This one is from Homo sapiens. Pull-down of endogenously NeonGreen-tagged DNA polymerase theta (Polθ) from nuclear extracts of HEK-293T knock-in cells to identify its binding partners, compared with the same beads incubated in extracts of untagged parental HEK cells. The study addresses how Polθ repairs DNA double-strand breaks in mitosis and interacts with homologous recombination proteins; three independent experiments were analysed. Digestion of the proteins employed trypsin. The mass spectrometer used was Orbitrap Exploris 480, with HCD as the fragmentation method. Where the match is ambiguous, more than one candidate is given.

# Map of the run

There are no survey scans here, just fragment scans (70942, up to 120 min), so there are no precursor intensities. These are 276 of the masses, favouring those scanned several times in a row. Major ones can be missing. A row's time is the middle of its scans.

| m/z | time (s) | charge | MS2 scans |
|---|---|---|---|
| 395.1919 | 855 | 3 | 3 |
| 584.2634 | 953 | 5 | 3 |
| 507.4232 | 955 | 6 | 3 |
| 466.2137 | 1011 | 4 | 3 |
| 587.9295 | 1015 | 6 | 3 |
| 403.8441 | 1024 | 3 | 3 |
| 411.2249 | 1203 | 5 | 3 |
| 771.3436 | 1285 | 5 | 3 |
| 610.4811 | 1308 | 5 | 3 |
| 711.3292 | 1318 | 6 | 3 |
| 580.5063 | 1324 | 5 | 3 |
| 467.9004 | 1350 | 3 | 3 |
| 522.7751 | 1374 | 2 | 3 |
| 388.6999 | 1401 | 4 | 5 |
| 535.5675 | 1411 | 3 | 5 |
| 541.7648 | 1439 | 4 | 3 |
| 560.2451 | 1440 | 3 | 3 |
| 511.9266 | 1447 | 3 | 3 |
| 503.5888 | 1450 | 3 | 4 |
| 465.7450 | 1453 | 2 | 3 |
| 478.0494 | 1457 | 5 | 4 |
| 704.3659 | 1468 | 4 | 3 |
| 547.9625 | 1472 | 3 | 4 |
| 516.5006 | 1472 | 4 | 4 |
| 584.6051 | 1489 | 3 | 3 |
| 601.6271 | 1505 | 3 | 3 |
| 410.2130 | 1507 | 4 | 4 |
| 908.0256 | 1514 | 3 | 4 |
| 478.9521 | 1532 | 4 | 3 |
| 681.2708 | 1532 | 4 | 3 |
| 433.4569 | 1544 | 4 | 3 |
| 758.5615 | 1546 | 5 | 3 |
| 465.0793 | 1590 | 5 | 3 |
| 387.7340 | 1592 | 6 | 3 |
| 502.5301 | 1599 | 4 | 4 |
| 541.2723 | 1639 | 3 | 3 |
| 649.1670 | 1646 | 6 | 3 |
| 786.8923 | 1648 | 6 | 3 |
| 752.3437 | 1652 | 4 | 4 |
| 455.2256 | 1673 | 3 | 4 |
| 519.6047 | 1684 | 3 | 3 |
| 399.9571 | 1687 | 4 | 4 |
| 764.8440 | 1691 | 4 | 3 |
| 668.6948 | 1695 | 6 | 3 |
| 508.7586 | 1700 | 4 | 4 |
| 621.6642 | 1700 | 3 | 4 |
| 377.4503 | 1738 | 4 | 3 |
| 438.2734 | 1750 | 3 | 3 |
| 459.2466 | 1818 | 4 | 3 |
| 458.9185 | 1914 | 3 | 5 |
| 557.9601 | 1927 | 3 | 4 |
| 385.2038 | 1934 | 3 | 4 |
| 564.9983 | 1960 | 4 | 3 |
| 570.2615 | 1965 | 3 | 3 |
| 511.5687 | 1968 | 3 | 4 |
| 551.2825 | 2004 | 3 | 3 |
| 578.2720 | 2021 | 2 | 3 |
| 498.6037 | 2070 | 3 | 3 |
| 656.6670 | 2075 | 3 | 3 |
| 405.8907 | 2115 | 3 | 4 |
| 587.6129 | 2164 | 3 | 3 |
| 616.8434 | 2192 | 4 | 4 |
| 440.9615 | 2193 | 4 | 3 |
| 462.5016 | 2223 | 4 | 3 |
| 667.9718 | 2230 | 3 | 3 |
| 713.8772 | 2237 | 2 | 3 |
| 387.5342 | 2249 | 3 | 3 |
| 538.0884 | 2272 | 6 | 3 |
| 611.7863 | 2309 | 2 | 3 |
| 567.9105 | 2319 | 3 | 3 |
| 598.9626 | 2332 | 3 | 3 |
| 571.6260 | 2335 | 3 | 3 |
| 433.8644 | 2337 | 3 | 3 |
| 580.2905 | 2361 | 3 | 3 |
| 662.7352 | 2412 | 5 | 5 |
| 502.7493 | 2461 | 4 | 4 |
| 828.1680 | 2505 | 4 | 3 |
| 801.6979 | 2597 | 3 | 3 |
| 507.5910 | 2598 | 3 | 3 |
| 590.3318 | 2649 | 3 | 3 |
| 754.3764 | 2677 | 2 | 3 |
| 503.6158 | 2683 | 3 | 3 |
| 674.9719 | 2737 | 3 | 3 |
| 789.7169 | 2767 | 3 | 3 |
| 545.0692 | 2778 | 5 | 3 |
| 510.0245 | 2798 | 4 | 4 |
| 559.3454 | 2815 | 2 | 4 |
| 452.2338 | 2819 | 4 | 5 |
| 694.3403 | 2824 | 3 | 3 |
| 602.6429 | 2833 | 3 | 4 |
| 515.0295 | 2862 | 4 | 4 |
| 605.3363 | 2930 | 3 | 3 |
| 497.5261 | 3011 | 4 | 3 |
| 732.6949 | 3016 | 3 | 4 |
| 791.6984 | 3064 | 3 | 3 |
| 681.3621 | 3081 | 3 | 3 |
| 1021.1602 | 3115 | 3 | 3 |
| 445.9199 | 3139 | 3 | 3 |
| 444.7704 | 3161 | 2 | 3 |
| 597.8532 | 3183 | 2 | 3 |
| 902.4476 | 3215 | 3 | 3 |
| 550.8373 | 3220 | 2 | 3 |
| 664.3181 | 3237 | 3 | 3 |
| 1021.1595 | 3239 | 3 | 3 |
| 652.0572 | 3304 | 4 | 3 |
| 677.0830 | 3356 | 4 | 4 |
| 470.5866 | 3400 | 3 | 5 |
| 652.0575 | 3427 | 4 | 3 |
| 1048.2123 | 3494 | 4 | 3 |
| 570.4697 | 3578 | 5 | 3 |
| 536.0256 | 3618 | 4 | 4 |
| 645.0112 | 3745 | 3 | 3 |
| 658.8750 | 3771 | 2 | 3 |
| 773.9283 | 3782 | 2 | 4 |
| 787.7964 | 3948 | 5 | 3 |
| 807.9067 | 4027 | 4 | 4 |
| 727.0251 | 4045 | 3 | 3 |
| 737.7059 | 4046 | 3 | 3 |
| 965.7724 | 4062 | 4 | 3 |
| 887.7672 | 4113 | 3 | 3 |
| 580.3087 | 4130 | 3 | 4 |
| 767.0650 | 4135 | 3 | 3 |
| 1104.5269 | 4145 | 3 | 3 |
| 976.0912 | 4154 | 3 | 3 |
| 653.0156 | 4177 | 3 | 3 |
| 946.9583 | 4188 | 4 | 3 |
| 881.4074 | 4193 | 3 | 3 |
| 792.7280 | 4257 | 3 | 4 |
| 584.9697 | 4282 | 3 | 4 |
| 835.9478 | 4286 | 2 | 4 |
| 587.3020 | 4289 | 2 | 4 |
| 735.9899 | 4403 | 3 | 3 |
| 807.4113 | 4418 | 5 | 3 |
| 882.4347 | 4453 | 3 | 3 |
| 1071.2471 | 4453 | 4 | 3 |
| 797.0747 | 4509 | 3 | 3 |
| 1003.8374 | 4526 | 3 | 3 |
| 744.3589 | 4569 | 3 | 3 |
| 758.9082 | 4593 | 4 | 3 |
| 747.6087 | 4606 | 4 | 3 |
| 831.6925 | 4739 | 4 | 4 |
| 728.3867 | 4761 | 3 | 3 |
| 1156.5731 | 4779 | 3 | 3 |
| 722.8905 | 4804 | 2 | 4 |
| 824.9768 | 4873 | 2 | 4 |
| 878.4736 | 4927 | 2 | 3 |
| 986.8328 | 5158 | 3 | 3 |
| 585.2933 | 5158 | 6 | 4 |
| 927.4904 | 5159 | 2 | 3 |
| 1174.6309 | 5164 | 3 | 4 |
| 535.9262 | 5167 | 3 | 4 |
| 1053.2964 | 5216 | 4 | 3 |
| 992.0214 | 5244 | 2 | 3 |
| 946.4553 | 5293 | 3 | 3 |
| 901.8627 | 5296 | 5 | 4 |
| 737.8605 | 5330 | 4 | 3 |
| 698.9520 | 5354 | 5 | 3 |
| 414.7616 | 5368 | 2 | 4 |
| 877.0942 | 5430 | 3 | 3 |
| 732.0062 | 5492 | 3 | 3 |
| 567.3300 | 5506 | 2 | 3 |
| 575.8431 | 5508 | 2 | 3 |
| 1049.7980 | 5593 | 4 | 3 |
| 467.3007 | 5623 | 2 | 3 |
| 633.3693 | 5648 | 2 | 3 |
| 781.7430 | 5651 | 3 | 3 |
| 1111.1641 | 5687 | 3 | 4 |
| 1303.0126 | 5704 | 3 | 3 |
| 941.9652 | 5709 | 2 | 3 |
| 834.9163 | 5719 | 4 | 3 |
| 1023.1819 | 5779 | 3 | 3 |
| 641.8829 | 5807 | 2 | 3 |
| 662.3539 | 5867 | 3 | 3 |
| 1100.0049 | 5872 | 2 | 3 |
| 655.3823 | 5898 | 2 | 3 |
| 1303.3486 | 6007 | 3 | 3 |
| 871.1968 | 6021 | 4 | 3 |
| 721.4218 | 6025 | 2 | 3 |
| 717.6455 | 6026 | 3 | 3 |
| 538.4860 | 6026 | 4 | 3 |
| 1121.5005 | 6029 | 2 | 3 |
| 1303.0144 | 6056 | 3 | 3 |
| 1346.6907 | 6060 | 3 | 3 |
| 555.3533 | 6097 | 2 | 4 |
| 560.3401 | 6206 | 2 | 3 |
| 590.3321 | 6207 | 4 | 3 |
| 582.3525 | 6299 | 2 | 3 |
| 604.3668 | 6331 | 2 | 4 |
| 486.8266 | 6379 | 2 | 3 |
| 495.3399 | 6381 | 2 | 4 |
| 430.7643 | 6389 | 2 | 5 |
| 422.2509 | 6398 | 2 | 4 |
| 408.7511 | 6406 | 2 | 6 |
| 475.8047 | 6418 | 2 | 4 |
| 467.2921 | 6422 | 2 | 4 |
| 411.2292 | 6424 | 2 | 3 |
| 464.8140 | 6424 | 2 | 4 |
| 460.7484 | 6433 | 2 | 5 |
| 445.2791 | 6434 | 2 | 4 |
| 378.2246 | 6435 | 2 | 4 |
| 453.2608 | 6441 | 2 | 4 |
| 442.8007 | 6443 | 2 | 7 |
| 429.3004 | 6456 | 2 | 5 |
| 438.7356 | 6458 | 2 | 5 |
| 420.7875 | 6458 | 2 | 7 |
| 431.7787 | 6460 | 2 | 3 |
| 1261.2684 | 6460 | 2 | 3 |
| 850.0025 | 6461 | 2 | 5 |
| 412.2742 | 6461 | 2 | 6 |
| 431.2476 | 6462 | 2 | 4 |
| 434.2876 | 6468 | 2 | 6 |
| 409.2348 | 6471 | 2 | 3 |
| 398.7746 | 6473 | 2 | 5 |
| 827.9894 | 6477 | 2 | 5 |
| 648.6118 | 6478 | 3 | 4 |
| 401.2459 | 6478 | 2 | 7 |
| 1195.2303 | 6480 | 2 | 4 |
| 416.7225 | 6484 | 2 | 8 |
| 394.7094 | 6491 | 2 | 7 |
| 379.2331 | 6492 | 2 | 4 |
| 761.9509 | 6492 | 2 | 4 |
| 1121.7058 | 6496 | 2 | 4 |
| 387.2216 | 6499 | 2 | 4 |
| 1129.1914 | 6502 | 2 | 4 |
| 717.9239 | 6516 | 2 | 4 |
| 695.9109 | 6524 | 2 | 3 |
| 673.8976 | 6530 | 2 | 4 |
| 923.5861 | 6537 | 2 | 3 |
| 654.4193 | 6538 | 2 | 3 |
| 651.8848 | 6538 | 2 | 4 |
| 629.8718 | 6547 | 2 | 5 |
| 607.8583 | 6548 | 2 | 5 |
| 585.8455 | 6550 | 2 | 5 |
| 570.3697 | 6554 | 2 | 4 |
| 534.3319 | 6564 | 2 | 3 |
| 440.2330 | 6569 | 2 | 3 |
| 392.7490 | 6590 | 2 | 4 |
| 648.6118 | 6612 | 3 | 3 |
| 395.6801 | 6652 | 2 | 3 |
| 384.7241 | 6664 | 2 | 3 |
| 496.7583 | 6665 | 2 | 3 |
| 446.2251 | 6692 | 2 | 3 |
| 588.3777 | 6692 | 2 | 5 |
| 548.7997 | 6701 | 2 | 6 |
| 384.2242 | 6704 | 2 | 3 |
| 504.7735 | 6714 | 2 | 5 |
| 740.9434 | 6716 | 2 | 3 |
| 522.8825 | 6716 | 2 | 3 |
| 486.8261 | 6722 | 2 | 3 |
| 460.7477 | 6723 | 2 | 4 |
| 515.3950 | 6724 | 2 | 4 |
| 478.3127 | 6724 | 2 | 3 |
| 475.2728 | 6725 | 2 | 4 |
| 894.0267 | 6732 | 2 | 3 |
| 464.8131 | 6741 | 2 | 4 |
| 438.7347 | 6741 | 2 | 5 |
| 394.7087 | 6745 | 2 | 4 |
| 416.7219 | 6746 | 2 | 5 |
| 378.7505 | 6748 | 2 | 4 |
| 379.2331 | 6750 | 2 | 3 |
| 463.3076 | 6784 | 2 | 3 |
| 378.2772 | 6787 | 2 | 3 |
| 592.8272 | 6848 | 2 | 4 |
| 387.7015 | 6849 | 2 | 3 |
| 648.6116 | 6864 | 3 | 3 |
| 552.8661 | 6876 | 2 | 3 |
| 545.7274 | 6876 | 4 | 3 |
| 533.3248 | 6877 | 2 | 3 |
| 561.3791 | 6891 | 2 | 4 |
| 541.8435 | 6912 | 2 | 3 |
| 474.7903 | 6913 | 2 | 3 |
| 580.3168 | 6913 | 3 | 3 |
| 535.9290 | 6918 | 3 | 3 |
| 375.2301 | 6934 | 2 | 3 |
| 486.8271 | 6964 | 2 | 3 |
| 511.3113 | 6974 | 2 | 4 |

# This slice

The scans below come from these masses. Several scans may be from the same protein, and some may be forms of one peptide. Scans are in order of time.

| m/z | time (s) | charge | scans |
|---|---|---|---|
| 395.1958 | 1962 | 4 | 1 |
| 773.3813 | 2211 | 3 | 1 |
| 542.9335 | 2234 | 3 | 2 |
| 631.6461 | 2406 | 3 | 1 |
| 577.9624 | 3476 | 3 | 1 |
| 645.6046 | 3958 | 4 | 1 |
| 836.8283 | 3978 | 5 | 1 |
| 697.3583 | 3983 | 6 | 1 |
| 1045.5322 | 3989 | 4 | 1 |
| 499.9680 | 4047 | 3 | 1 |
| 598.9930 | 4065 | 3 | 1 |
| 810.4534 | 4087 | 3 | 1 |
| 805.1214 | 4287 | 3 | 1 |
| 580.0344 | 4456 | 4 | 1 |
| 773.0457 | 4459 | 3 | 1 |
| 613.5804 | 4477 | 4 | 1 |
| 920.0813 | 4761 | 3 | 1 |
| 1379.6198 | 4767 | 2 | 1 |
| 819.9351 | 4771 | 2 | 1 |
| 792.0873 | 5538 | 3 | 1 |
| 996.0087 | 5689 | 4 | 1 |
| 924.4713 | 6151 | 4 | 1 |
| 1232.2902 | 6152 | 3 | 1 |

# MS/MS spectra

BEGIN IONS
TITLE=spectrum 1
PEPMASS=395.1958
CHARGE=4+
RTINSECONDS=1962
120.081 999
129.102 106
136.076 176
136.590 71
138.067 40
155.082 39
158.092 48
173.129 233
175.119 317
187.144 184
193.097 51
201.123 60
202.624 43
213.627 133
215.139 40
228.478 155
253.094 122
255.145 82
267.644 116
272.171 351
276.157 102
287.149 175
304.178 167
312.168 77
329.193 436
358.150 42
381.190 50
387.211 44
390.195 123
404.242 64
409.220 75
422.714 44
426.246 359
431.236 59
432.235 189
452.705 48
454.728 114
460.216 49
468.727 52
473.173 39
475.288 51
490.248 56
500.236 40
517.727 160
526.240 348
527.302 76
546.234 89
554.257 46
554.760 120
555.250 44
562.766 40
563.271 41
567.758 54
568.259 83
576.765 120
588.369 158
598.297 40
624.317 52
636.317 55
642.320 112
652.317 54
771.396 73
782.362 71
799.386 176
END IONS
Possible peptides:
1. FRQFGYHDTPGPR (99%)
From: Zinc finger and SCAN domain-containing protein 21 (ZSCAN21, Q9Y5A6)
Labelled peaks: 120.081 Imm-F, 136.076 Imm-Y, 136.590 y(2)^2, 155.082 int(PG), 158.092 y(1)-NH3, 175.119 y(1), 213.627 y(4)^2, 253.094 int(HD), 255.145 y(2)-NH3, 272.171 y(2), 287.149 b(2)-NH3, 304.178 b(2), 312.168 y(3)-NH3, 329.193 y(3), 358.150 int(GYH), 381.190 y(7)-H2O^2, 390.195 y(7)^2, 404.242 a(3), 409.220 y(4)-NH3, 426.246 y(4), 432.235 b(3), 460.216 b(7)-NH3^2, 468.727 b(7)^2, 500.236 y(9)^2, 517.727 b(8)-NH3^2, 526.240 b(8)^2, 567.758 b(9)-H2O^2, 576.765 b(9)^2, 642.320 y(6), 771.396 a(6), 782.362 b(6)-NH3, 799.386 b(6)

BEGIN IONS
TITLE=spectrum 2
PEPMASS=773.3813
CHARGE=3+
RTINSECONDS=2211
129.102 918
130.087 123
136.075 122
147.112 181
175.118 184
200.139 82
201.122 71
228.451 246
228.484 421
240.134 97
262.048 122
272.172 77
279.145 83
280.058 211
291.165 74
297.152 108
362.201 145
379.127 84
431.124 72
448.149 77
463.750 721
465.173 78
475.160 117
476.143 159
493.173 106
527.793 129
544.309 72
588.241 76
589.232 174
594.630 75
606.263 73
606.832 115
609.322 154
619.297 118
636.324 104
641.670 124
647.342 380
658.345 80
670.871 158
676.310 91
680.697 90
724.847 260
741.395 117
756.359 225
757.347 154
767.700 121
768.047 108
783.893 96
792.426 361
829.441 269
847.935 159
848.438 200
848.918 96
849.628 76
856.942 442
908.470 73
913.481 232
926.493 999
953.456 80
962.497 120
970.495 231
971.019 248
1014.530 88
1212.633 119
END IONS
Possible peptides:
1. QC[Trioxidation]VNLENEKGTKPPLQEAGSK (90%)
From: Zinc finger and SCAN domain-containing protein 21 (ZSCAN21, Q9Y5A6)
Labelled peaks: 129.102 y(1)-H2O, 130.087 y(1)-NH3, 147.112 y(1), 262.048 b(2)-H2O, 280.058 b(2), 291.165 y(3), 362.201 y(4), 379.127 b(3), 463.750 y(9)^2, 465.173 a(4), 475.160 b(4)-H2O, 476.143 b(4)-NH3, 493.173 b(4), 527.793 y(10)^2, 588.241 b(5)-H2O, 589.232 b(5)-NH3, 606.263 b(5), 606.832 y(12)^2, 619.297 y(6), 647.342 y(18)^3, 670.871 y(13)^2, 767.700 precursor-NH3^3, 792.426 y(15)^2, 829.441 y(8), 847.935 y(16)-H2O^2, 848.438 y(16)-NH3^2, 856.942 y(16)^2, 908.470 y(9)-H2O, 913.481 y(17)^2, 926.493 y(9), 970.495 y(18)^2

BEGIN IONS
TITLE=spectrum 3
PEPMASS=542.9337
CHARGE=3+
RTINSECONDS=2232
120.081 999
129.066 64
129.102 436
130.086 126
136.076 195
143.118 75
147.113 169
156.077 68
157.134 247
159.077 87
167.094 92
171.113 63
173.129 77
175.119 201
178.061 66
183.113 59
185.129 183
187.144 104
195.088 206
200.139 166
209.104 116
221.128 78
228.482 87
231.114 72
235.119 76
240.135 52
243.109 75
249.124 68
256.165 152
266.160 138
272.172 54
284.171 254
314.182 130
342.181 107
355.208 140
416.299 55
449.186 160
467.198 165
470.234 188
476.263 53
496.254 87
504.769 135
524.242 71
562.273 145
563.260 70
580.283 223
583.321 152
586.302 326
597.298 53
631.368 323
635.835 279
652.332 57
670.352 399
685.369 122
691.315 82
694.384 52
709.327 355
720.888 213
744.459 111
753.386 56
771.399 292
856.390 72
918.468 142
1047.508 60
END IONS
Possible peptides:
1. GHNGTIEFTSLDAHK (99%)
From: Serine/threonine-protein kinase VRK2 (VRK2, Q86Y07)
Labelled peaks: 120.081 Imm-F, 129.102 y(1)-H2O, 130.086 y(1)-NH3, 147.113 y(1), 159.077 int(GT), 167.094 a(2), 195.088 b(2), 209.104 int(AH), 221.128 int(FT-CO), 231.114 int(FT-H2O), 249.124 int(FT), 266.160 y(2)-H2O, 284.171 y(2), 355.208 y(3), 449.186 b(5)-H2O, 467.198 b(5), 470.234 y(4), 562.273 b(6)-H2O, 563.260 b(6)-NH3, 580.283 b(6), 583.321 y(5), 670.352 y(6), 691.315 b(7)-H2O, 709.327 b(7), 753.386 y(7)-H2O, 771.399 y(7), 856.390 b(8), 918.468 y(8), 1047.508 y(9)

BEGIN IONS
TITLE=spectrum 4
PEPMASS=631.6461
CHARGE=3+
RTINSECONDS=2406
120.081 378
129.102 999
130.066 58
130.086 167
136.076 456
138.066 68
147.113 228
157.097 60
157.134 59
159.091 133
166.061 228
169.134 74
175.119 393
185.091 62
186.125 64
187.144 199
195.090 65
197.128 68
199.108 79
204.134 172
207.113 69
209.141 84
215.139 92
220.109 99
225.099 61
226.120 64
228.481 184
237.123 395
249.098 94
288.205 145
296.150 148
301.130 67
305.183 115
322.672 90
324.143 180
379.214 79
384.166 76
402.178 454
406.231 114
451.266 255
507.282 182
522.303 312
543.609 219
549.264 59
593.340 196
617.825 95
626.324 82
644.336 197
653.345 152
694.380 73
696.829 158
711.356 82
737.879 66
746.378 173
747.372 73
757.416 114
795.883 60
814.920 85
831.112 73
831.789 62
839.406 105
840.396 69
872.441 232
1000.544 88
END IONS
Possible peptides:
1. TYHWASFKDIHTTTGK (99%)
From: Phosphatidylserine synthase 1 (PTDSS1, P48651)
Labelled peaks: 120.081 Imm-F, 129.102 y(1)-H2O, 130.086 y(1)-NH3, 136.076 Imm-Y, 147.113 y(1), 159.091 Imm-W, 186.125 y(2)-H2O, 204.134 y(2), 237.123 a(2), 296.150 int(HW-CO), 301.130 int(YH), 305.183 y(3), 322.672 y(6)^2, 324.143 int(HW), 379.214 y(7)^2, 384.166 b(3)-H2O, 402.178 b(3), 406.231 y(4), 507.282 y(5), 543.609 y(14)^3, 617.825 y(11)^2, 626.324 y(6)-H2O, 644.336 y(6), 653.345 y(12)^2, 746.378 y(13)^2, 757.416 y(7), 814.920 y(14)^2, 872.441 y(8), 1000.544 y(9)

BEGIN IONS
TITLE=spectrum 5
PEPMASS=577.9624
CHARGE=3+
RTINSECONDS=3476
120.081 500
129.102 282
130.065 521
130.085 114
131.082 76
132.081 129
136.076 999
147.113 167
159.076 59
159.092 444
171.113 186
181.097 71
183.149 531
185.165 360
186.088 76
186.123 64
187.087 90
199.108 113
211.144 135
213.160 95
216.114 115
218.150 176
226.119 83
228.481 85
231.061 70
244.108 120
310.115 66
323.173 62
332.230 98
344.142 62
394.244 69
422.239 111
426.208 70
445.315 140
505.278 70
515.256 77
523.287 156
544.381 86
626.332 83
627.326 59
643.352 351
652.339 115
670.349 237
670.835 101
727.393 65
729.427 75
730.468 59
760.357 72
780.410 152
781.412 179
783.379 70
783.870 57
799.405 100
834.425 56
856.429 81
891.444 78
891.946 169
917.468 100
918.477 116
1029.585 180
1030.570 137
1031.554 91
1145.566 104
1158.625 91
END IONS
Possible peptides:
1. VLDDMEGNQWVLGKK (99%)
From: Serine/threonine-protein kinase VRK2 (VRK2, Q86Y07)
Labelled peaks: 129.102 y(1)-H2O, 130.085 y(1)-NH3, 147.113 y(1), 159.092 Imm-W, 185.165 a(2), 213.160 b(2), 332.230 y(3), 445.315 y(4), 544.381 y(5), 730.468 y(6), 760.357 y(13)^2, 1029.585 y(9), 1158.625 y(10)

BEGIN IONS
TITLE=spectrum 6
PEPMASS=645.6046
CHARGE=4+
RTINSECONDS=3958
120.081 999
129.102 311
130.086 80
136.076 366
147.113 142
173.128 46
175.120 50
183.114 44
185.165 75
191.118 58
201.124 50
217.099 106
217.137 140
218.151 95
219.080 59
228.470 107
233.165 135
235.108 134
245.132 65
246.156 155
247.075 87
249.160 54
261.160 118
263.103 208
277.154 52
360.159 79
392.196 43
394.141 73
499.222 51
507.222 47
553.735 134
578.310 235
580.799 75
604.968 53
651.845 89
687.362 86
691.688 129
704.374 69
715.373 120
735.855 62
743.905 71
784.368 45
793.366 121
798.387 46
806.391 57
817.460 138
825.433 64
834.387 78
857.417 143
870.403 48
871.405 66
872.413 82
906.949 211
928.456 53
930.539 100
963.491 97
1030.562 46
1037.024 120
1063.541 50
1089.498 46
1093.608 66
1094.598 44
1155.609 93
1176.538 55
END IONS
Possible peptides:
1. KIGSGGFGLIYLAFPTNKPEKDAR (90%)
From: Serine/threonine-protein kinase VRK2 (VRK2, Q86Y07)
Labelled peaks: 120.081 Imm-F, 136.076 Imm-Y, 175.120 y(1), 246.156 y(2), 578.310 y(10)^2, 651.845 y(11)^2, 687.362 y(12)^2, 704.374 b(8), 715.373 y(6), 743.905 y(13)^2, 817.460 b(9), 825.433 y(14)^2, 930.539 b(10), 1093.608 b(11), 1155.609 y(10)

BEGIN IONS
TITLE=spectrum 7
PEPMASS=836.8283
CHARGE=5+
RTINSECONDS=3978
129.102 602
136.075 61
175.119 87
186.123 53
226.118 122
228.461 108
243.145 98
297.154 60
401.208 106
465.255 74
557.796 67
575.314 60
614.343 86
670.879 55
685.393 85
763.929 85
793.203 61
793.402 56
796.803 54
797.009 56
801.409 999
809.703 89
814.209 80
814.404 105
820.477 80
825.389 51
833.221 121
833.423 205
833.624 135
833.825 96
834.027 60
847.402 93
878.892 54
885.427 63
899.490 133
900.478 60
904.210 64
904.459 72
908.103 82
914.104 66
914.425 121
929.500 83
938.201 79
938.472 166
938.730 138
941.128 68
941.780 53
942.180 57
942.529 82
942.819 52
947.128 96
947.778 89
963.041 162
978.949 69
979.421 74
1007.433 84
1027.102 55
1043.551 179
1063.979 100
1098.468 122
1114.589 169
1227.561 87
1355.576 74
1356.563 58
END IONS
Possible peptides:
1. LSTQHEESADEQKGSEAEGLKGDIISVIIANKPEASLER via the M+1 peak (99%)
From: Zinc finger and SCAN domain-containing protein 21 (ZSCAN21, Q9Y5A6)
Labelled peaks: 175.119 y(1), 186.123 int(KG), 243.145 int(NK), 401.208 y(7)^2, 465.255 y(8)^2, 557.796 y(10)^2, 575.314 y(5), 614.343 y(11)^2, 670.879 y(12)^2, 763.929 y(14)^2, 801.409 y(7), 809.703 b(23)^3, 820.477 y(15)^2, 825.389 b(7), 833.221 precursor-NH3^5, 833.423 precursor-NH3^5 iso1, 833.624 precursor-NH3^5 iso2, 833.825 precursor-NH3^5 iso3, 847.402 b(24)^3, 878.892 b(16)^2, 899.490 y(26)^3, 914.104 b(26)^3, 929.500 y(8), 942.180 y(27)^3, 947.128 b(27)^3, 963.041 y(18)^2, 1007.433 b(19)^2, 1027.102 y(19)^2, 1043.551 y(9), 1063.979 b(20)^2, 1098.468 b(10), 1114.589 y(10), 1355.576 b(12)

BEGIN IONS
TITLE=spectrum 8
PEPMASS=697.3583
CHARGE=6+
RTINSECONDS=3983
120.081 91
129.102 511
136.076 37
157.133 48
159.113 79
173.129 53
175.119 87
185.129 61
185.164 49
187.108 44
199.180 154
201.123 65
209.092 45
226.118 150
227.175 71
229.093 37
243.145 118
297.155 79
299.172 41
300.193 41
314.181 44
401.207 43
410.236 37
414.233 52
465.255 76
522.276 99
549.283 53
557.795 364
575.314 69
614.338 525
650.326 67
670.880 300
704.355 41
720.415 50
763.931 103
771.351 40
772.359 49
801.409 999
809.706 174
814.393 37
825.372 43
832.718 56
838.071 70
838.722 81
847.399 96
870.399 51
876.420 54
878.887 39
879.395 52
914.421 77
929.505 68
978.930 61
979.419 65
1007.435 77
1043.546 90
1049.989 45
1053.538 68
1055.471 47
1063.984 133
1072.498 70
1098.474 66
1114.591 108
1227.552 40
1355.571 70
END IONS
Possible peptides:
1. LSTQHEESADEQKGSEAEGLKGDIISVIIANKPEASLER (99%)
From: Zinc finger and SCAN domain-containing protein 21 (ZSCAN21, Q9Y5A6)
Labelled peaks: 157.133 int(IA-CO), 159.113 int(SV-CO), 173.129 a(2), 175.119 y(1), 185.129 int(IA), 187.108 int(SV), 199.180 int(II-CO), 201.123 b(2), 227.175 int(II), 243.145 int(NK), 299.172 int(IAN), 300.193 int(ISV), 314.181 int(QKG), 401.207 y(7)^2, 414.233 int(LKGD), 465.255 y(8)^2, 522.276 y(9)^2, 549.283 b(5)-H2O, 557.795 y(10)^2, 575.314 y(5), 614.338 y(11)^2, 670.880 y(12)^2, 704.355 y(6), 720.415 y(13)^2, 763.931 y(14)^2, 771.351 b(22)^3, 801.409 y(7), 809.706 b(23)^3, 825.372 b(7), 847.399 b(24)^3, 878.887 b(16)^2, 879.395 b(16)^2 iso1, 929.505 y(8), 978.930 b(18)^2, 1007.435 b(19)^2, 1043.546 y(9), 1055.471 b(20)-NH3^2, 1063.984 b(20)^2, 1098.474 b(10), 1114.591 y(10), 1355.571 b(12)

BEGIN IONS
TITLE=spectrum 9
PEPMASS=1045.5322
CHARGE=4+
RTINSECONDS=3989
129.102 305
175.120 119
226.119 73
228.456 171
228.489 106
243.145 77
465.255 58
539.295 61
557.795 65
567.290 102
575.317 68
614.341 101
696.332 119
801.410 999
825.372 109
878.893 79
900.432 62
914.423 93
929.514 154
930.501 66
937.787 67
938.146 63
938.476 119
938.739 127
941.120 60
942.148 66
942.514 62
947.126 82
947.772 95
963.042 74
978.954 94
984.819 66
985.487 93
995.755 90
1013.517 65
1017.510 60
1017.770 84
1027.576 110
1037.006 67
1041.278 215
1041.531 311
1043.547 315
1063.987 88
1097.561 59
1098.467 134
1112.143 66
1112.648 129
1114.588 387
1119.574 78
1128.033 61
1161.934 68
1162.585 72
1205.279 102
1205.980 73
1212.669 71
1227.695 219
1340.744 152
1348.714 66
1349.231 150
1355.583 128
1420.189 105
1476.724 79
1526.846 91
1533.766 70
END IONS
The same neutral mass as scan 8, at another charge and at about the same time. Recurring here: that scan's y(5), y(7), y(8), y(8)^2, y(9), y(10), y(10)^2 and y(11)^2.
Possible peptides:
1. LSTQHEESADEQKGSEAEGLKGDIISVIIANKPEASLER (99%)
From: Zinc finger and SCAN domain-containing protein 21 (ZSCAN21, Q9Y5A6)
Labelled peaks: 175.120 y(1), 243.145 int(NK), 465.255 y(8)^2, 539.295 a(5), 557.795 y(10)^2, 567.290 b(5), 575.317 y(5), 614.341 y(11)^2, 696.332 b(6), 801.410 y(7), 825.372 b(7), 878.893 b(16)^2, 929.514 y(8), 947.126 b(27)^3, 963.042 y(18)^2, 984.819 b(28)^3, 1041.278 precursor-NH3^4, 1041.531 precursor-NH3^4 iso1, 1043.547 y(9), 1063.987 b(20)^2, 1097.561 y(10)-NH3, 1098.467 b(10), 1112.143 y(21)^2, 1112.648 y(21)^2 iso1, 1114.588 y(10), 1128.033 b(21)^2, 1161.934 y(33)^3, 1340.744 y(12), 1348.714 y(26)^2, 1355.583 b(12), 1420.189 b(27)^2, 1476.724 b(28)^2, 1526.846 y(14)

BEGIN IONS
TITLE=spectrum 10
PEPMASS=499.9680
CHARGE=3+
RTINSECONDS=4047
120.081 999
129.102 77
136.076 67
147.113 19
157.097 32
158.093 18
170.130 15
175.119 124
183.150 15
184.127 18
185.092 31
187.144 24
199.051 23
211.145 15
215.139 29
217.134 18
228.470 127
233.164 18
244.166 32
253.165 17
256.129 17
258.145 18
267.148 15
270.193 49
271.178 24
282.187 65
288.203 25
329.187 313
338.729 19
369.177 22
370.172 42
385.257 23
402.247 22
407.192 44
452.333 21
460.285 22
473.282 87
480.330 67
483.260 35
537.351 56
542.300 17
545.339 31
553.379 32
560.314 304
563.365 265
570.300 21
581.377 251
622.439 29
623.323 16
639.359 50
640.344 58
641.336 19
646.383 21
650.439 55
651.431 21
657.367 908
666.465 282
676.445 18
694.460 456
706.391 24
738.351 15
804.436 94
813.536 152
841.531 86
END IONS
Possible peptides:
1. RLPLTLFPSANLR (99%)
From: Four and a half LIM domains protein 1 (FHL1, Q13642)
Labelled peaks: 120.081 Imm-F, 157.097 int(PS-CO), 158.093 y(1)-NH3, 175.119 y(1), 183.150 int(LP-CO), 184.127 b(3)^2, 185.092 int(PS), 187.144 int(LT-CO), 211.145 int(LP), 215.139 int(LT), 253.165 b(2)-NH3, 256.129 int(PSA), 270.193 b(2), 271.178 y(2)-NH3, 282.187 b(5)-H2O^2, 288.203 y(2), 329.187 y(6)^2, 338.729 b(6)-H2O^2, 370.172 int(PSAN), 402.247 y(3), 452.333 a(4), 473.282 y(4), 480.330 b(4), 542.300 y(5)-H2O, 553.379 a(5), 560.314 y(5), 563.365 b(5)-H2O, 581.377 b(5), 639.359 y(6)-H2O, 640.344 y(6)-NH3, 657.367 y(6), 666.465 a(6), 676.445 b(6)-H2O, 694.460 b(6), 804.436 y(7), 813.536 a(7), 841.531 b(7)

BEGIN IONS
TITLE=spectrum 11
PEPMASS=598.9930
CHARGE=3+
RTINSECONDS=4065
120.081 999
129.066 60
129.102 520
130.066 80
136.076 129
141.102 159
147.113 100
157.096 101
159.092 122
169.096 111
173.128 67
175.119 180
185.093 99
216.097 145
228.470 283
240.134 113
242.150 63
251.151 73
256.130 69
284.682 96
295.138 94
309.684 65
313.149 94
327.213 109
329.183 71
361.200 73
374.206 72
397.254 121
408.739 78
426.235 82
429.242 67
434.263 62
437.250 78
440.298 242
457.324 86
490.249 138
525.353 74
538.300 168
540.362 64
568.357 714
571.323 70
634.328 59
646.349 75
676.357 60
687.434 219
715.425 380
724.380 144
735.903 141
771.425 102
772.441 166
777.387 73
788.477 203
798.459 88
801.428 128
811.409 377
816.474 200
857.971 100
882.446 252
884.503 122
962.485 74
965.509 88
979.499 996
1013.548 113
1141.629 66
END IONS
Possible peptides:
1. RAVLQFTPASWTYVR (99%)
From: Phosphatidylserine synthase 1 (PTDSS1, P48651)
Labelled peaks: 120.081 Imm-F, 136.076 Imm-Y, 141.102 int(PA-CO), 159.092 Imm-W, 169.096 int(PA), 175.119 y(1), 242.150 int(LQ), 256.130 int(PAS), 284.682 b(5)^2, 327.213 b(3), 408.739 b(7)^2, 437.250 y(3), 440.298 b(4), 490.249 y(8)^2, 538.300 y(4), 540.362 a(5), 568.357 b(5), 687.434 a(6), 715.425 b(6), 724.380 y(5), 788.477 a(7), 798.459 b(7)-H2O, 811.409 y(6), 816.474 b(7), 882.446 y(7), 979.499 y(8)

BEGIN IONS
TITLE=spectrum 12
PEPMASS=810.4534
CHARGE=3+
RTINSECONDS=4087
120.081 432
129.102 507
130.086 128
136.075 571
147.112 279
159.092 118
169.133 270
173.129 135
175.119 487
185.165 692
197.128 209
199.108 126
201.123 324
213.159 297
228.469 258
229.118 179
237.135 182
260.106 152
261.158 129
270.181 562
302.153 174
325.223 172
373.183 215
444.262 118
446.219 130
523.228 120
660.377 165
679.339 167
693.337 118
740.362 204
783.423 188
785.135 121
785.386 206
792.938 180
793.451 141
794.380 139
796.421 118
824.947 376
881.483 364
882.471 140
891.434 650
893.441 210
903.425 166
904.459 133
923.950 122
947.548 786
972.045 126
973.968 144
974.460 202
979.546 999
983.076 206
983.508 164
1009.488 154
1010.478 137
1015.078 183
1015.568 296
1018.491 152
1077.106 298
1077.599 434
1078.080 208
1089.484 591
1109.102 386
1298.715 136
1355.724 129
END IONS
Possible peptides:
1. VLGMAPVLGPRPPQEQVGPLM[Oxidation]VK (90%)
From: Zinc finger and SCAN domain-containing protein 21 (ZSCAN21, Q9Y5A6)
Labelled peaks: 129.102 y(1)-H2O, 130.086 y(1)-NH3, 147.112 y(1), 185.165 a(2), 213.159 b(2), 260.106 int(GMA), 270.181 b(3), 302.153 int(LGM), 444.262 y(8)^2, 660.377 y(6), 679.339 int(PPQEQV), 796.421 y(14)^2, 824.947 y(15)^2, 881.483 y(16)^2, 947.548 y(18)-CH4SO^2, 979.546 y(18)^2, 1015.078 y(19)^2, 1109.102 y(21)^2
Likely co-fragmented peptide: DILKEM[Oxidation]FPYEASTPTGISASCR, 3+, precursor 811.39. Ions: 175.119 y(1), 229.118 b(2), 523.228 y(5), 693.337 y(7), 794.380 y(8), 891.434 y(9), 893.441 b(7)

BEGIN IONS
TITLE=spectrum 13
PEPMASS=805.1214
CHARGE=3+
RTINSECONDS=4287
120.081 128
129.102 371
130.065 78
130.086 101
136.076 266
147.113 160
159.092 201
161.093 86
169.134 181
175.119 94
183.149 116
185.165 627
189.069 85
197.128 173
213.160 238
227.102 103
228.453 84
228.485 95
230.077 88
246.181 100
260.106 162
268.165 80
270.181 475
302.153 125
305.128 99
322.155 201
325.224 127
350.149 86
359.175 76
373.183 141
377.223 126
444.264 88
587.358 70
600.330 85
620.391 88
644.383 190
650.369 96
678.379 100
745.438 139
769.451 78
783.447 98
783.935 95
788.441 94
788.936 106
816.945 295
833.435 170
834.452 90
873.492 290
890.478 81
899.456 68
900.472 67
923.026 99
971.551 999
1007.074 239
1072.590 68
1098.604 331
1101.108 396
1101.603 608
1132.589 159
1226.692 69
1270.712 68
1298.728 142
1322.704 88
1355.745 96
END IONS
Compared with scan 12, this peptide measures about 16.00 Da lighter. Shared peaks include that scan's b(2), b(3) and y(1). Moved by the same mass, divided by the ion's charge: that scan's y(6) to 644.383, y(15)^2 to 816.945, y(16)^2 to 873.492, y(18)^2 to 971.551, y(19)^2 to 1007.074.
Possible peptides:
1. VLGMAPVLGPRPPQEQVGPLMVK (99%)
From: Zinc finger and SCAN domain-containing protein 21 (ZSCAN21, Q9Y5A6)
Labelled peaks: 129.102 y(1)-H2O, 130.086 y(1)-NH3, 147.113 y(1), 169.134 int(PV-CO), 185.165 a(2), 189.069 int(GM), 197.128 int(PV), 213.160 b(2), 246.181 y(2), 260.106 int(GMA), 268.165 int(APV), 270.181 b(3), 302.153 int(LGM), 377.223 y(3), 587.358 y(5), 620.391 int(PVLGPR), 644.383 y(6), 650.369 b(7)-H2O, 788.441 y(14)^2, 788.936 y(14)^2 iso1, 816.945 y(15)^2, 873.492 y(16)^2, 923.026 y(17)^2, 971.551 y(18)^2, 1007.074 y(19)^2, 1072.590 y(20)^2, 1101.108 y(21)^2, 1101.603 y(21)^2 iso1, 1322.704 y(12)

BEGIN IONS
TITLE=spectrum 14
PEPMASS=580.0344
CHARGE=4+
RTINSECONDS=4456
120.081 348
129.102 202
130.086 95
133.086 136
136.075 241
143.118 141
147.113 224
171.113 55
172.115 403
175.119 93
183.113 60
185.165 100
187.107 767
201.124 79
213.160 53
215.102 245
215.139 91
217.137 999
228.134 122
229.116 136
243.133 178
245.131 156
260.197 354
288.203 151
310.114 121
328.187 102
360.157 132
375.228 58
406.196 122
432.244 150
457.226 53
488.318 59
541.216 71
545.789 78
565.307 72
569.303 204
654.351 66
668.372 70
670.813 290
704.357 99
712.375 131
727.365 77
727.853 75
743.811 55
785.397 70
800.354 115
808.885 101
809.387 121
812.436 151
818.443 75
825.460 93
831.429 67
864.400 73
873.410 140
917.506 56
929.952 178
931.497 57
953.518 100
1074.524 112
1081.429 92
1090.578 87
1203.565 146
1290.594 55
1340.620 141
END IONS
Possible peptides:
1. MLDVLEYIHENEYVHGDIK (99%)
From: Serine/threonine-protein kinase VRK2 (VRK2, Q86Y07)
Labelled peaks: 129.102 y(1)-H2O, 130.086 y(1)-NH3, 136.075 Imm-Y, 147.113 y(1), 185.165 int(VL-CO), 187.107 int(DV-CO), 213.160 int(VL), 215.102 int(DV), 215.139 int(LE-CO), 217.137 a(2), 243.133 int(LE), 245.131 b(2), 260.197 y(2), 310.114 int(HGD), 328.187 int(LDV), 360.157 b(3), 375.228 y(3), 406.196 int(LEY), 432.244 y(4), 457.226 int(DVLE), 569.303 y(5), 668.372 y(6), 670.813 y(11)^2, 727.365 y(12)^2, 808.885 y(13)^2, 809.387 y(13)^2 iso1, 831.429 y(7), 873.410 y(14)^2, 929.952 y(15)^2, 1074.524 y(9), 1203.565 y(10), 1340.620 y(11)
Likely co-fragmented peptide: LDRQTQATTLVHQIFGGYLR, 4+, precursor 580.07. Ions: 175.119 y(1), 229.116 b(2), 288.203 y(2), 565.307 y(5), 712.375 y(6), 825.460 y(7), 953.518 y(8), 1090.578 y(9)

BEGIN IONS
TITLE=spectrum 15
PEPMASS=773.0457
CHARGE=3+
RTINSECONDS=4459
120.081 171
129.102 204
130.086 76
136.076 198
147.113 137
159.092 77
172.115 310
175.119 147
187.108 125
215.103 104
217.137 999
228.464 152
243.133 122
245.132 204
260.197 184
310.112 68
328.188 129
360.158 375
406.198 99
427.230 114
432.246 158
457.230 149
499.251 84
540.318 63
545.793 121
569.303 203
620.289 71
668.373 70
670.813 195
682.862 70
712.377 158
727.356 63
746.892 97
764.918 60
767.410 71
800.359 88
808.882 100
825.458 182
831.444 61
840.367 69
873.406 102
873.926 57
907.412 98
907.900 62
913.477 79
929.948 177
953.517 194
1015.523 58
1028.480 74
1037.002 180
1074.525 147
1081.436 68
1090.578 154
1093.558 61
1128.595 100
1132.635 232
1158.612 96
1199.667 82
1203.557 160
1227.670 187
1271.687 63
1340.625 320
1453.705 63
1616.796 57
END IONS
The same neutral mass as scan 14, at another charge and at about the same time. Recurring here: that scan's y(9), y(10), y(11), y(11)^2, y(12)^2, y(13)^2, y(14)^2 and y(15)^2.
Possible peptides:
1. MLDVLEYIHENEYVHGDIK (99%)
From: Serine/threonine-protein kinase VRK2 (VRK2, Q86Y07)
Labelled peaks: 129.102 y(1)-H2O, 130.086 y(1)-NH3, 136.076 Imm-Y, 147.113 y(1), 187.108 int(DV-CO), 215.103 int(DV), 217.137 a(2), 243.133 int(LE), 245.132 b(2), 260.197 y(2), 310.112 int(HGD), 328.188 int(LDV), 360.158 b(3), 406.198 int(LEY), 432.246 y(4), 457.230 int(DVLE), 569.303 y(5), 668.373 y(6), 670.813 y(11)^2, 727.356 y(12)^2, 808.882 y(13)^2, 831.444 y(7), 873.406 y(14)^2, 929.948 y(15)^2, 1028.480 y(17)-NH3^2, 1037.002 y(17)^2, 1074.525 y(9), 1093.558 y(18)^2, 1203.557 y(10), 1340.625 y(11), 1453.705 y(12)
Likely co-fragmented peptide: LDRQTQATTLVHQIFGGYLR, 3+, precursor 773.09. Ions: 175.119 y(1), 712.377 y(6), 825.458 y(7), 953.517 y(8), 1090.578 y(9), 1128.595 b(10), 1227.670 b(11)

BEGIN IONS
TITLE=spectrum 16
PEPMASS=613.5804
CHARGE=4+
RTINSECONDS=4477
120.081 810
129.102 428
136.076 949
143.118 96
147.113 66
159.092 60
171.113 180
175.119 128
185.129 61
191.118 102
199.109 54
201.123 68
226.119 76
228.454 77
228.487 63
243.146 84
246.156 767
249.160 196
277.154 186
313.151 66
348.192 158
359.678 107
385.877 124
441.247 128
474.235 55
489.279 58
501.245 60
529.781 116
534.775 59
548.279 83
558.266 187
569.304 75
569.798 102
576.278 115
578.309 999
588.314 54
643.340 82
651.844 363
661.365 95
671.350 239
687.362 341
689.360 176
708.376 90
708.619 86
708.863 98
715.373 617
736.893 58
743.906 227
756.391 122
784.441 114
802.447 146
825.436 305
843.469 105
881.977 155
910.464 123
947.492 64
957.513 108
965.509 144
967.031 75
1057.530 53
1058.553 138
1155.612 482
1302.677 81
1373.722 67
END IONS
Against scan 6, the neutral mass is about 128.10 Da lighter. Shared peaks include that scan's y(2), y(6), y(10), y(10)^2, y(11)^2, y(12)^2, y(13)^2 and y(14)^2. Moved by the same mass: scan 6's b(8) to 576.278 (b(7) here), b(9) to 689.360 (b(8) here), b(10) to 802.447 (b(9) here), b(11) to 965.509 (b(10) here).
Possible peptides:
1. IGSGGFGLIYLAFPTNKPEKDAR (99%)
From: Serine/threonine-protein kinase VRK2 (VRK2, Q86Y07)
Labelled peaks: 120.081 Imm-F, 136.076 Imm-Y, 143.118 a(2), 171.113 b(2), 175.119 y(1), 185.129 int(LA), 199.109 int(PT), 243.146 int(NK), 246.156 y(2), 249.160 int(IY-CO), 277.154 int(IY), 313.151 int(PTN), 348.192 int(YLA), 385.877 y(10)^3, 441.247 int(PTNK), 489.279 y(4), 501.245 b(6)-H2O, 529.781 y(9)^2, 548.279 a(7), 558.266 b(7)-H2O, 569.304 y(10)-H2O^2, 569.798 y(10)-NH3^2, 576.278 b(7), 578.309 y(10)^2, 651.844 y(11)^2, 661.365 a(8), 671.350 b(8)-H2O, 687.362 y(12)^2, 689.360 b(8), 715.373 y(6), 743.906 y(13)^2, 784.441 b(9)-H2O, 802.447 b(9), 825.436 y(14)^2, 843.469 y(7), 881.977 y(15)^2, 947.492 b(10)-H2O, 957.513 y(8), 965.509 b(10), 967.031 y(17)^2, 1058.553 y(9), 1155.612 y(10), 1302.677 y(11), 1373.722 y(12)

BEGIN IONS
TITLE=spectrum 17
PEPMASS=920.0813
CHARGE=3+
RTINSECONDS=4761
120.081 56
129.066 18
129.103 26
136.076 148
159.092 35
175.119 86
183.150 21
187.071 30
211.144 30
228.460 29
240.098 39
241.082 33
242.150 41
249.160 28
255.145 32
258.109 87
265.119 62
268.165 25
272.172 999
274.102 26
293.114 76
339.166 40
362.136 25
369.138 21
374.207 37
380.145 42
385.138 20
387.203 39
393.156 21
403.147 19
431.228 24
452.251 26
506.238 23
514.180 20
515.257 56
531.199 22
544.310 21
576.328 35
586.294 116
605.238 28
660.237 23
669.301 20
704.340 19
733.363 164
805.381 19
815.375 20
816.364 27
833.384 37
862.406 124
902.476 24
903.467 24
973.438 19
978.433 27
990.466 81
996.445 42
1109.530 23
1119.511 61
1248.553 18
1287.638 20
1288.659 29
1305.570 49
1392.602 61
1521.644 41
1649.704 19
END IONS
Possible peptides:
1. YESWGPLYIQESGEEQEFAQDPR (99%)
From: Zinc finger and SCAN domain-containing protein 21 (ZSCAN21, Q9Y5A6)
Labelled peaks: 120.081 Imm-F, 136.076 Imm-Y, 159.092 Imm-W, 175.119 y(1), 183.150 int(PL-CO), 187.071 int(GE), 211.144 int(PL), 240.098 int(QE-H2O), 242.150 int(IQ), 255.145 y(2)-NH3, 258.109 int(QE), 265.119 a(2), 268.165 int(GPL), 272.172 y(2), 274.102 int(ESG), 293.114 b(2), 362.136 b(3)-H2O, 374.207 int(PLY), 380.145 b(3), 387.203 y(3), 403.147 int(ESGE), 431.228 int(GPLY), 515.257 y(4), 586.294 y(5), 605.238 b(5)-H2O, 733.363 y(6), 815.375 b(7)-H2O, 833.384 b(7), 862.406 y(7), 973.438 y(8)-NH3, 978.433 b(8)-H2O, 990.466 y(8), 996.445 b(8), 1109.530 b(9), 1119.511 y(9), 1248.553 y(10), 1305.570 y(11), 1392.602 y(12), 1521.644 y(13), 1649.704 y(14)

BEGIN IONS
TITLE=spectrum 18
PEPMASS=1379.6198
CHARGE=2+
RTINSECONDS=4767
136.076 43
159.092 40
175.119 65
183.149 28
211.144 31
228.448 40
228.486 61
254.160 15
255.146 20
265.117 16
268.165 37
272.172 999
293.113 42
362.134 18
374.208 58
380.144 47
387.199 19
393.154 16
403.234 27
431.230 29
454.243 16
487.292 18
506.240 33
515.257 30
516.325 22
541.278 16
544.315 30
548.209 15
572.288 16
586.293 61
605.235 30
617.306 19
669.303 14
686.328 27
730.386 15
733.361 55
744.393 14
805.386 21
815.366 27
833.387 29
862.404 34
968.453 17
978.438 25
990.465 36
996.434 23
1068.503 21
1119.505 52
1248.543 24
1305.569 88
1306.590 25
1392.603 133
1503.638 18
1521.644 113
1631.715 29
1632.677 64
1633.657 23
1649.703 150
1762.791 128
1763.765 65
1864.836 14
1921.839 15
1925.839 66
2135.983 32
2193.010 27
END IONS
Same neutral mass as scan 17, at another charge and at about the same time. Shared peaks include scan 17's y(7), y(8), y(9), y(10), y(11), y(12), y(13) and y(14).
Possible peptides:
1. YESWGPLYIQESGEEQEFAQDPR (99%)
From: Zinc finger and SCAN domain-containing protein 21 (ZSCAN21, Q9Y5A6)
Labelled peaks: 136.076 Imm-Y, 159.092 Imm-W, 175.119 y(1), 183.149 int(PL-CO), 211.144 int(PL), 254.160 y(2)-H2O, 255.146 y(2)-NH3, 265.117 a(2), 268.165 int(GPL), 272.172 y(2), 293.113 b(2), 362.134 b(3)-H2O, 374.208 int(PLY), 380.144 b(3), 387.199 y(3), 431.230 int(GPLY), 454.243 int(WGPL), 487.292 int(PLYI), 515.257 y(4), 548.209 b(4)-H2O, 586.293 y(5), 605.235 b(5)-H2O, 733.361 y(6), 744.393 int(PLYIQE), 805.386 a(7), 815.366 b(7)-H2O, 833.387 b(7), 862.404 y(7), 978.438 b(8)-H2O, 990.465 y(8), 1068.503 y(18)^2, 1119.505 y(9), 1248.543 y(10), 1305.569 y(11), 1392.603 y(12), 1503.638 y(13)-H2O, 1521.644 y(13), 1632.677 y(14)-NH3, 1649.703 y(14), 1762.791 y(15), 1925.839 y(16), 2135.983 y(18), 2193.010 y(19)

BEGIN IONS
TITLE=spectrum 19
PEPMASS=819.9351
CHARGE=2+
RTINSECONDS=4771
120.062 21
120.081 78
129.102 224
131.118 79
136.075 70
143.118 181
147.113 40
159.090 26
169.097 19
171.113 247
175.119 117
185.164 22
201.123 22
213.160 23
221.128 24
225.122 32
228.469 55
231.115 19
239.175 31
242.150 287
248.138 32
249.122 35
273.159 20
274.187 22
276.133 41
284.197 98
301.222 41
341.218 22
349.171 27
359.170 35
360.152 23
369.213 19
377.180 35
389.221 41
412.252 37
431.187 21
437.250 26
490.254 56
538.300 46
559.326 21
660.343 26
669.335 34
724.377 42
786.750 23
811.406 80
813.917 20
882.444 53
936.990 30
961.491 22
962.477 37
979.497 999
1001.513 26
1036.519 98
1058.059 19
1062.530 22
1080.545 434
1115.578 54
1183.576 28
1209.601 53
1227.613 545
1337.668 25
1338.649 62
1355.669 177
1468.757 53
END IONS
Compared with scan 11, the neutral mass is about 156.10 Da lighter. Recurring here: that scan's y(1), y(3), y(4), y(5), y(6), y(7), y(8) and y(8)^2. Shifted by that mass: scan 11's b(3) to 171.113 (b(2) here), b(4) to 284.197 (b(3) here), b(5) to 412.252 (b(4) here), b(6) to 559.326 (b(5) here).
Possible peptides:
1. AVLQFTPASWTYVR (99%)
From: Phosphatidylserine synthase 1 (PTDSS1, P48651)
Labelled peaks: 120.081 Imm-F, 136.075 Imm-Y, 143.118 a(2), 159.090 Imm-W, 169.097 int(PA), 171.113 b(2), 175.119 y(1), 185.164 int(VL-CO), 213.160 int(VL), 221.128 int(FT-CO), 231.115 int(FT-H2O), 242.150 int(LQ), 248.138 int(QF-CO), 249.122 int(FT), 274.187 y(2), 276.133 int(QF), 284.197 b(3), 341.218 int(VLQ), 359.170 int(QFT-H2O), 377.180 int(QFT), 389.221 int(LQF), 412.252 b(4), 437.250 y(3), 490.254 y(8)^2, 538.300 y(4), 559.326 b(5), 669.335 y(11)-H2O^2, 724.377 y(5), 811.406 y(6), 882.444 y(7), 961.491 y(8)-H2O, 962.477 y(8)-NH3, 979.497 y(8), 1062.530 y(9)-H2O, 1080.545 y(9), 1209.601 y(10)-H2O, 1227.613 y(10), 1337.668 y(11)-H2O, 1338.649 y(11)-NH3, 1355.669 y(11), 1468.757 y(12)

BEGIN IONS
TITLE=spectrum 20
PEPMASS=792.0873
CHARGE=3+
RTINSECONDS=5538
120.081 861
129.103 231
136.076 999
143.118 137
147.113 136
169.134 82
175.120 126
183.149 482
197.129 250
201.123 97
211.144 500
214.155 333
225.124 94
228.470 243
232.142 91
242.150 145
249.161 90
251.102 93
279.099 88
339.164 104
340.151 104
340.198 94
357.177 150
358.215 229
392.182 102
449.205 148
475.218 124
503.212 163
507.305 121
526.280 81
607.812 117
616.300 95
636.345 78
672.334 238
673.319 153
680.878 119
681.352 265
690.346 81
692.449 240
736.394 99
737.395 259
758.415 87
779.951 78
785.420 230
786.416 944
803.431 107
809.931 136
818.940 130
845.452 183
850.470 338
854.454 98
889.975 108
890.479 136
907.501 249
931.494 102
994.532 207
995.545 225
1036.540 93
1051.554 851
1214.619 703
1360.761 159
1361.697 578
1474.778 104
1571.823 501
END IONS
Possible peptides:
1. QLDYLGIPLFYGSGLTEFKGR (99%)
From: Serine/threonine-protein kinase VRK2 (VRK2, Q86Y07)
Labelled peaks: 120.081 Imm-F, 136.076 Imm-Y, 175.120 y(1), 183.149 int(IP-CO), 211.144 int(IP), 214.155 a(2), 225.124 b(2)-NH3, 232.142 y(2), 242.150 b(2), 251.102 int(DY-CO), 279.099 int(DY), 339.164 b(3)-H2O, 340.151 b(3)-NH3, 357.177 b(3), 358.215 int(PLF), 392.182 int(LDY), 449.205 int(DYLG), 503.212 b(4)-NH3, 507.305 y(4), 526.280 y(10)^2, 607.812 y(11)^2, 616.300 b(5)-NH3, 636.345 y(5), 672.334 b(6)-H2O, 673.319 b(6)-NH3, 681.352 y(12)^2, 690.346 b(6), 737.395 y(6), 785.420 b(7)-H2O, 786.416 y(14)^2, 803.431 b(7), 890.479 y(8)-NH3, 907.501 y(8), 994.532 y(9), 1051.554 y(10), 1214.619 y(11), 1361.697 y(12), 1474.778 y(13), 1571.823 y(14)

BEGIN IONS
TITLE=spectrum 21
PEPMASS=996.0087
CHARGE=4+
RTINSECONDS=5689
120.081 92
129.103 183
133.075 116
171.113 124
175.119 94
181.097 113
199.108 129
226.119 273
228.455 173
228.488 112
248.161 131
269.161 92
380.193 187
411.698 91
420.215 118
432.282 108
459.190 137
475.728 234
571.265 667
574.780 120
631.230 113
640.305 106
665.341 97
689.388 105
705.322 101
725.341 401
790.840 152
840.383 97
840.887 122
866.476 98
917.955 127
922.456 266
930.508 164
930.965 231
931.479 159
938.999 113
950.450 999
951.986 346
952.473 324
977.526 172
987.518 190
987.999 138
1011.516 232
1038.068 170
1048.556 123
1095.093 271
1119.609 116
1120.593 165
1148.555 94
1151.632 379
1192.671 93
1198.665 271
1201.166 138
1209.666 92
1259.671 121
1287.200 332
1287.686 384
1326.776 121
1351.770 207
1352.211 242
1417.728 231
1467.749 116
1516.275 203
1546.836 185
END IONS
Possible peptides:
1. MRGPEPGPQPTMEGDVLDTLEALGYKGPLLEEQALTK (99%)
From: Protein FAM98B (FAM98B, Q52LJ0)
Labelled peaks: 129.103 y(1)-H2O, 171.113 int(LG), 181.097 int(PT-H2O), 199.108 int(PT), 226.119 int(PQ), 248.161 y(2), 380.193 int(PGPQ), 411.698 b(8)^2, 432.282 y(4), 459.190 int(PTME), 475.728 b(9)^2, 571.265 b(5), 574.780 b(11)^2, 640.305 b(12)^2, 689.388 y(6), 725.341 b(7), 790.840 b(15)^2, 840.383 b(16)^2, 840.887 b(16)^2 iso1, 922.456 a(9), 930.508 y(17)^2, 950.450 b(9), 1095.093 y(20)^2, 1148.555 b(11), 1151.632 y(21)^2, 1192.671 y(22)-NH3^2, 1198.665 y(11), 1201.166 y(22)^2, 1287.200 y(24)^2, 1326.776 y(12), 1467.749 y(27)^2, 1516.275 y(28)^2, 1546.836 y(14)

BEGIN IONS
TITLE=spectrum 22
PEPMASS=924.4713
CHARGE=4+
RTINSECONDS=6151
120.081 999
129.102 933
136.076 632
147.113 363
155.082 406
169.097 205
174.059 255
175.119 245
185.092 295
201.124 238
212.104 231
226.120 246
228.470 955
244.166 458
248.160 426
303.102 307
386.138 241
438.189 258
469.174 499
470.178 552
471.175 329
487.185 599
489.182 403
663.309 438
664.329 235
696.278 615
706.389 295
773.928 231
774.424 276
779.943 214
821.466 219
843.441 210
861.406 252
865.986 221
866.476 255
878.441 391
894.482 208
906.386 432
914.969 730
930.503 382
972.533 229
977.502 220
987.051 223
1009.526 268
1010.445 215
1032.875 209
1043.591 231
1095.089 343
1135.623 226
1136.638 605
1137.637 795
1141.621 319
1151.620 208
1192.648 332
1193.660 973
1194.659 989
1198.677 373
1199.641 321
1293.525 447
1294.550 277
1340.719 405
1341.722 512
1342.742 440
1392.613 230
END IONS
Possible peptides:
1. GPEPGPQPTMEGDVLDTLEALGYKGPLLEEQALTK via the M+1 peak (90%)
From: Protein FAM98B (FAM98B, Q52LJ0)
Labelled peaks: 129.102 y(1)-H2O, 136.076 Imm-Y, 147.113 y(1), 155.082 b(2), 248.160 y(2), 663.309 b(7), 773.928 y(14)^2, 774.424 y(14)^2 iso1, 821.466 y(15)-H2O^2, 861.406 b(9), 865.986 y(16)^2, 930.503 y(17)^2, 987.051 y(18)^2, 1095.089 y(20)^2, 1151.620 y(21)^2, 1192.648 y(22)-NH3^2, 1198.677 y(11), 1293.525 b(13), 1392.613 b(14)

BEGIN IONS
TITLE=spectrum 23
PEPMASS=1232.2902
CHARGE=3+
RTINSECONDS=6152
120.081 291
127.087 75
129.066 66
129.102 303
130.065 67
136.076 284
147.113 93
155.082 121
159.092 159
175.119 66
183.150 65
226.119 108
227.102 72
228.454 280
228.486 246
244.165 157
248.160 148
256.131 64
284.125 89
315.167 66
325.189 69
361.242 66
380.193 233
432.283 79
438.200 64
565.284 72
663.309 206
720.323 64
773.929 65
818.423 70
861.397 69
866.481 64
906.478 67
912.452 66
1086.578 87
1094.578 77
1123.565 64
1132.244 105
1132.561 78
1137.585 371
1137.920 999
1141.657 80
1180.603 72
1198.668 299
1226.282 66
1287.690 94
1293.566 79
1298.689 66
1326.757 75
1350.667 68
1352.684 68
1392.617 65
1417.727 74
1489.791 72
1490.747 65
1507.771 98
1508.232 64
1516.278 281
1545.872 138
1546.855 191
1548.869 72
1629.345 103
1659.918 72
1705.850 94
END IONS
Possible peptides:
1. GPEPGPQPTMEGDVLDTLEALGYKGPLLEEQALTK via the M+1 peak (99%)
From: Protein FAM98B (FAM98B, Q52LJ0)
Labelled peaks: 127.087 a(2), 129.102 y(1)-H2O, 136.076 Imm-Y, 147.113 y(1), 155.082 b(2), 248.160 y(2), 256.131 a(3), 284.125 b(3), 361.242 y(3), 380.193 int(PGPQ), 432.283 y(4), 438.200 b(5), 663.309 b(7), 773.929 y(14)^2, 818.423 y(7), 861.397 b(9), 1086.578 y(20)-NH3^2, 1137.585 y(32)^3, 1137.920 y(32)^3 iso1, 1141.657 y(10), 1180.603 y(33)^3, 1198.668 y(11), 1226.282 precursor-NH3^3, 1293.566 b(13), 1326.757 y(12), 1392.617 b(14), 1507.771 y(28)-NH3^2, 1516.278 y(28)^2, 1546.855 y(14), 1659.918 y(15), 1705.850 y(32)^2

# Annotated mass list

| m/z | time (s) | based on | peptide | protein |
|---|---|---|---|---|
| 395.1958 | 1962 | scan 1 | FRQFGYHDTPGPR | ZSCAN21 |
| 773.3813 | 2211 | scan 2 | QC[Trioxidation]VNLENEKGTKPPLQEAGSK | ZSCAN21 |
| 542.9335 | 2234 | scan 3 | GHNGTIEFTSLDAHK | VRK2 |
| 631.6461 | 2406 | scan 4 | TYHWASFKDIHTTTGK | PTDSS1 |
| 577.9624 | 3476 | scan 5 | VLDDMEGNQWVLGKK | VRK2 |
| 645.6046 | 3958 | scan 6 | KIGSGGFGLIYLAFPTNKPEKDAR | VRK2 |
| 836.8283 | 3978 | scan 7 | LSTQHEESADEQKGSEAEGLKGDIISVIIANKPEASLER via the M+1 peak | ZSCAN21 |
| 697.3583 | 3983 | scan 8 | LSTQHEESADEQKGSEAEGLKGDIISVIIANKPEASLER | ZSCAN21 |
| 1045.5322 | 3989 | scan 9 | LSTQHEESADEQKGSEAEGLKGDIISVIIANKPEASLER | ZSCAN21 |
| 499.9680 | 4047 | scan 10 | RLPLTLFPSANLR | FHL1 |
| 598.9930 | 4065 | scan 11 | RAVLQFTPASWTYVR | PTDSS1 |
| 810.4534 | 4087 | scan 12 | VLGMAPVLGPRPPQEQVGPLM[Oxidation]VK | ZSCAN21 |
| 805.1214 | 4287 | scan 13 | VLGMAPVLGPRPPQEQVGPLMVK | ZSCAN21 |
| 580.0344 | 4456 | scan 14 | MLDVLEYIHENEYVHGDIK | VRK2 |
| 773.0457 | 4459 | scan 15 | MLDVLEYIHENEYVHGDIK | VRK2 |
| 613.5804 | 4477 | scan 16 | IGSGGFGLIYLAFPTNKPEKDAR | VRK2 |
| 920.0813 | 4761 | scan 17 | YESWGPLYIQESGEEQEFAQDPR | ZSCAN21 |
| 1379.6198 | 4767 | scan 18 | YESWGPLYIQESGEEQEFAQDPR | ZSCAN21 |
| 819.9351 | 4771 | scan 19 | AVLQFTPASWTYVR | PTDSS1 |
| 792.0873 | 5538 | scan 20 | QLDYLGIPLFYGSGLTEFKGR | VRK2 |
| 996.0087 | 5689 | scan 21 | MRGPEPGPQPTMEGDVLDTLEALGYKGPLLEEQALTK | FAM98B |
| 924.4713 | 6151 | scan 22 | GPEPGPQPTMEGDVLDTLEALGYKGPLLEEQALTK via the M+1 peak | FAM98B |
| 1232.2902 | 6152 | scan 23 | GPEPGPQPTMEGDVLDTLEALGYKGPLLEEQALTK via the M+1 peak | FAM98B |

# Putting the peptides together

- Scans 1, 2, 7, 8, 9, 12, 13, 17 and 18: 5 peptides of Zinc finger and SCAN domain-containing protein 21 (ZSCAN21, Q9Y5A6). These scans cover residues 5-27, 48-60, 172-194 and 201-260 of its 473 residues.
- Scans 3, 5, 6, 14, 15, 16 and 20: 6 peptides of Serine/threonine-protein kinase VRK2 (VRK2, Q86Y07). These scans cover residues 20-57, 94-114, 150-168 and 209-223 of its 508 residues.
- Scans 4, 11 and 19: 3 peptides of Phosphatidylserine synthase 1 (PTDSS1, P48651). These scans cover residues 244-259 and 262-276 of its 473 residues.
- Scans 21, 22 and 23: 2 peptides of Protein FAM98B (FAM98B, Q52LJ0). These scans cover residues 1-37 of its 433 residues.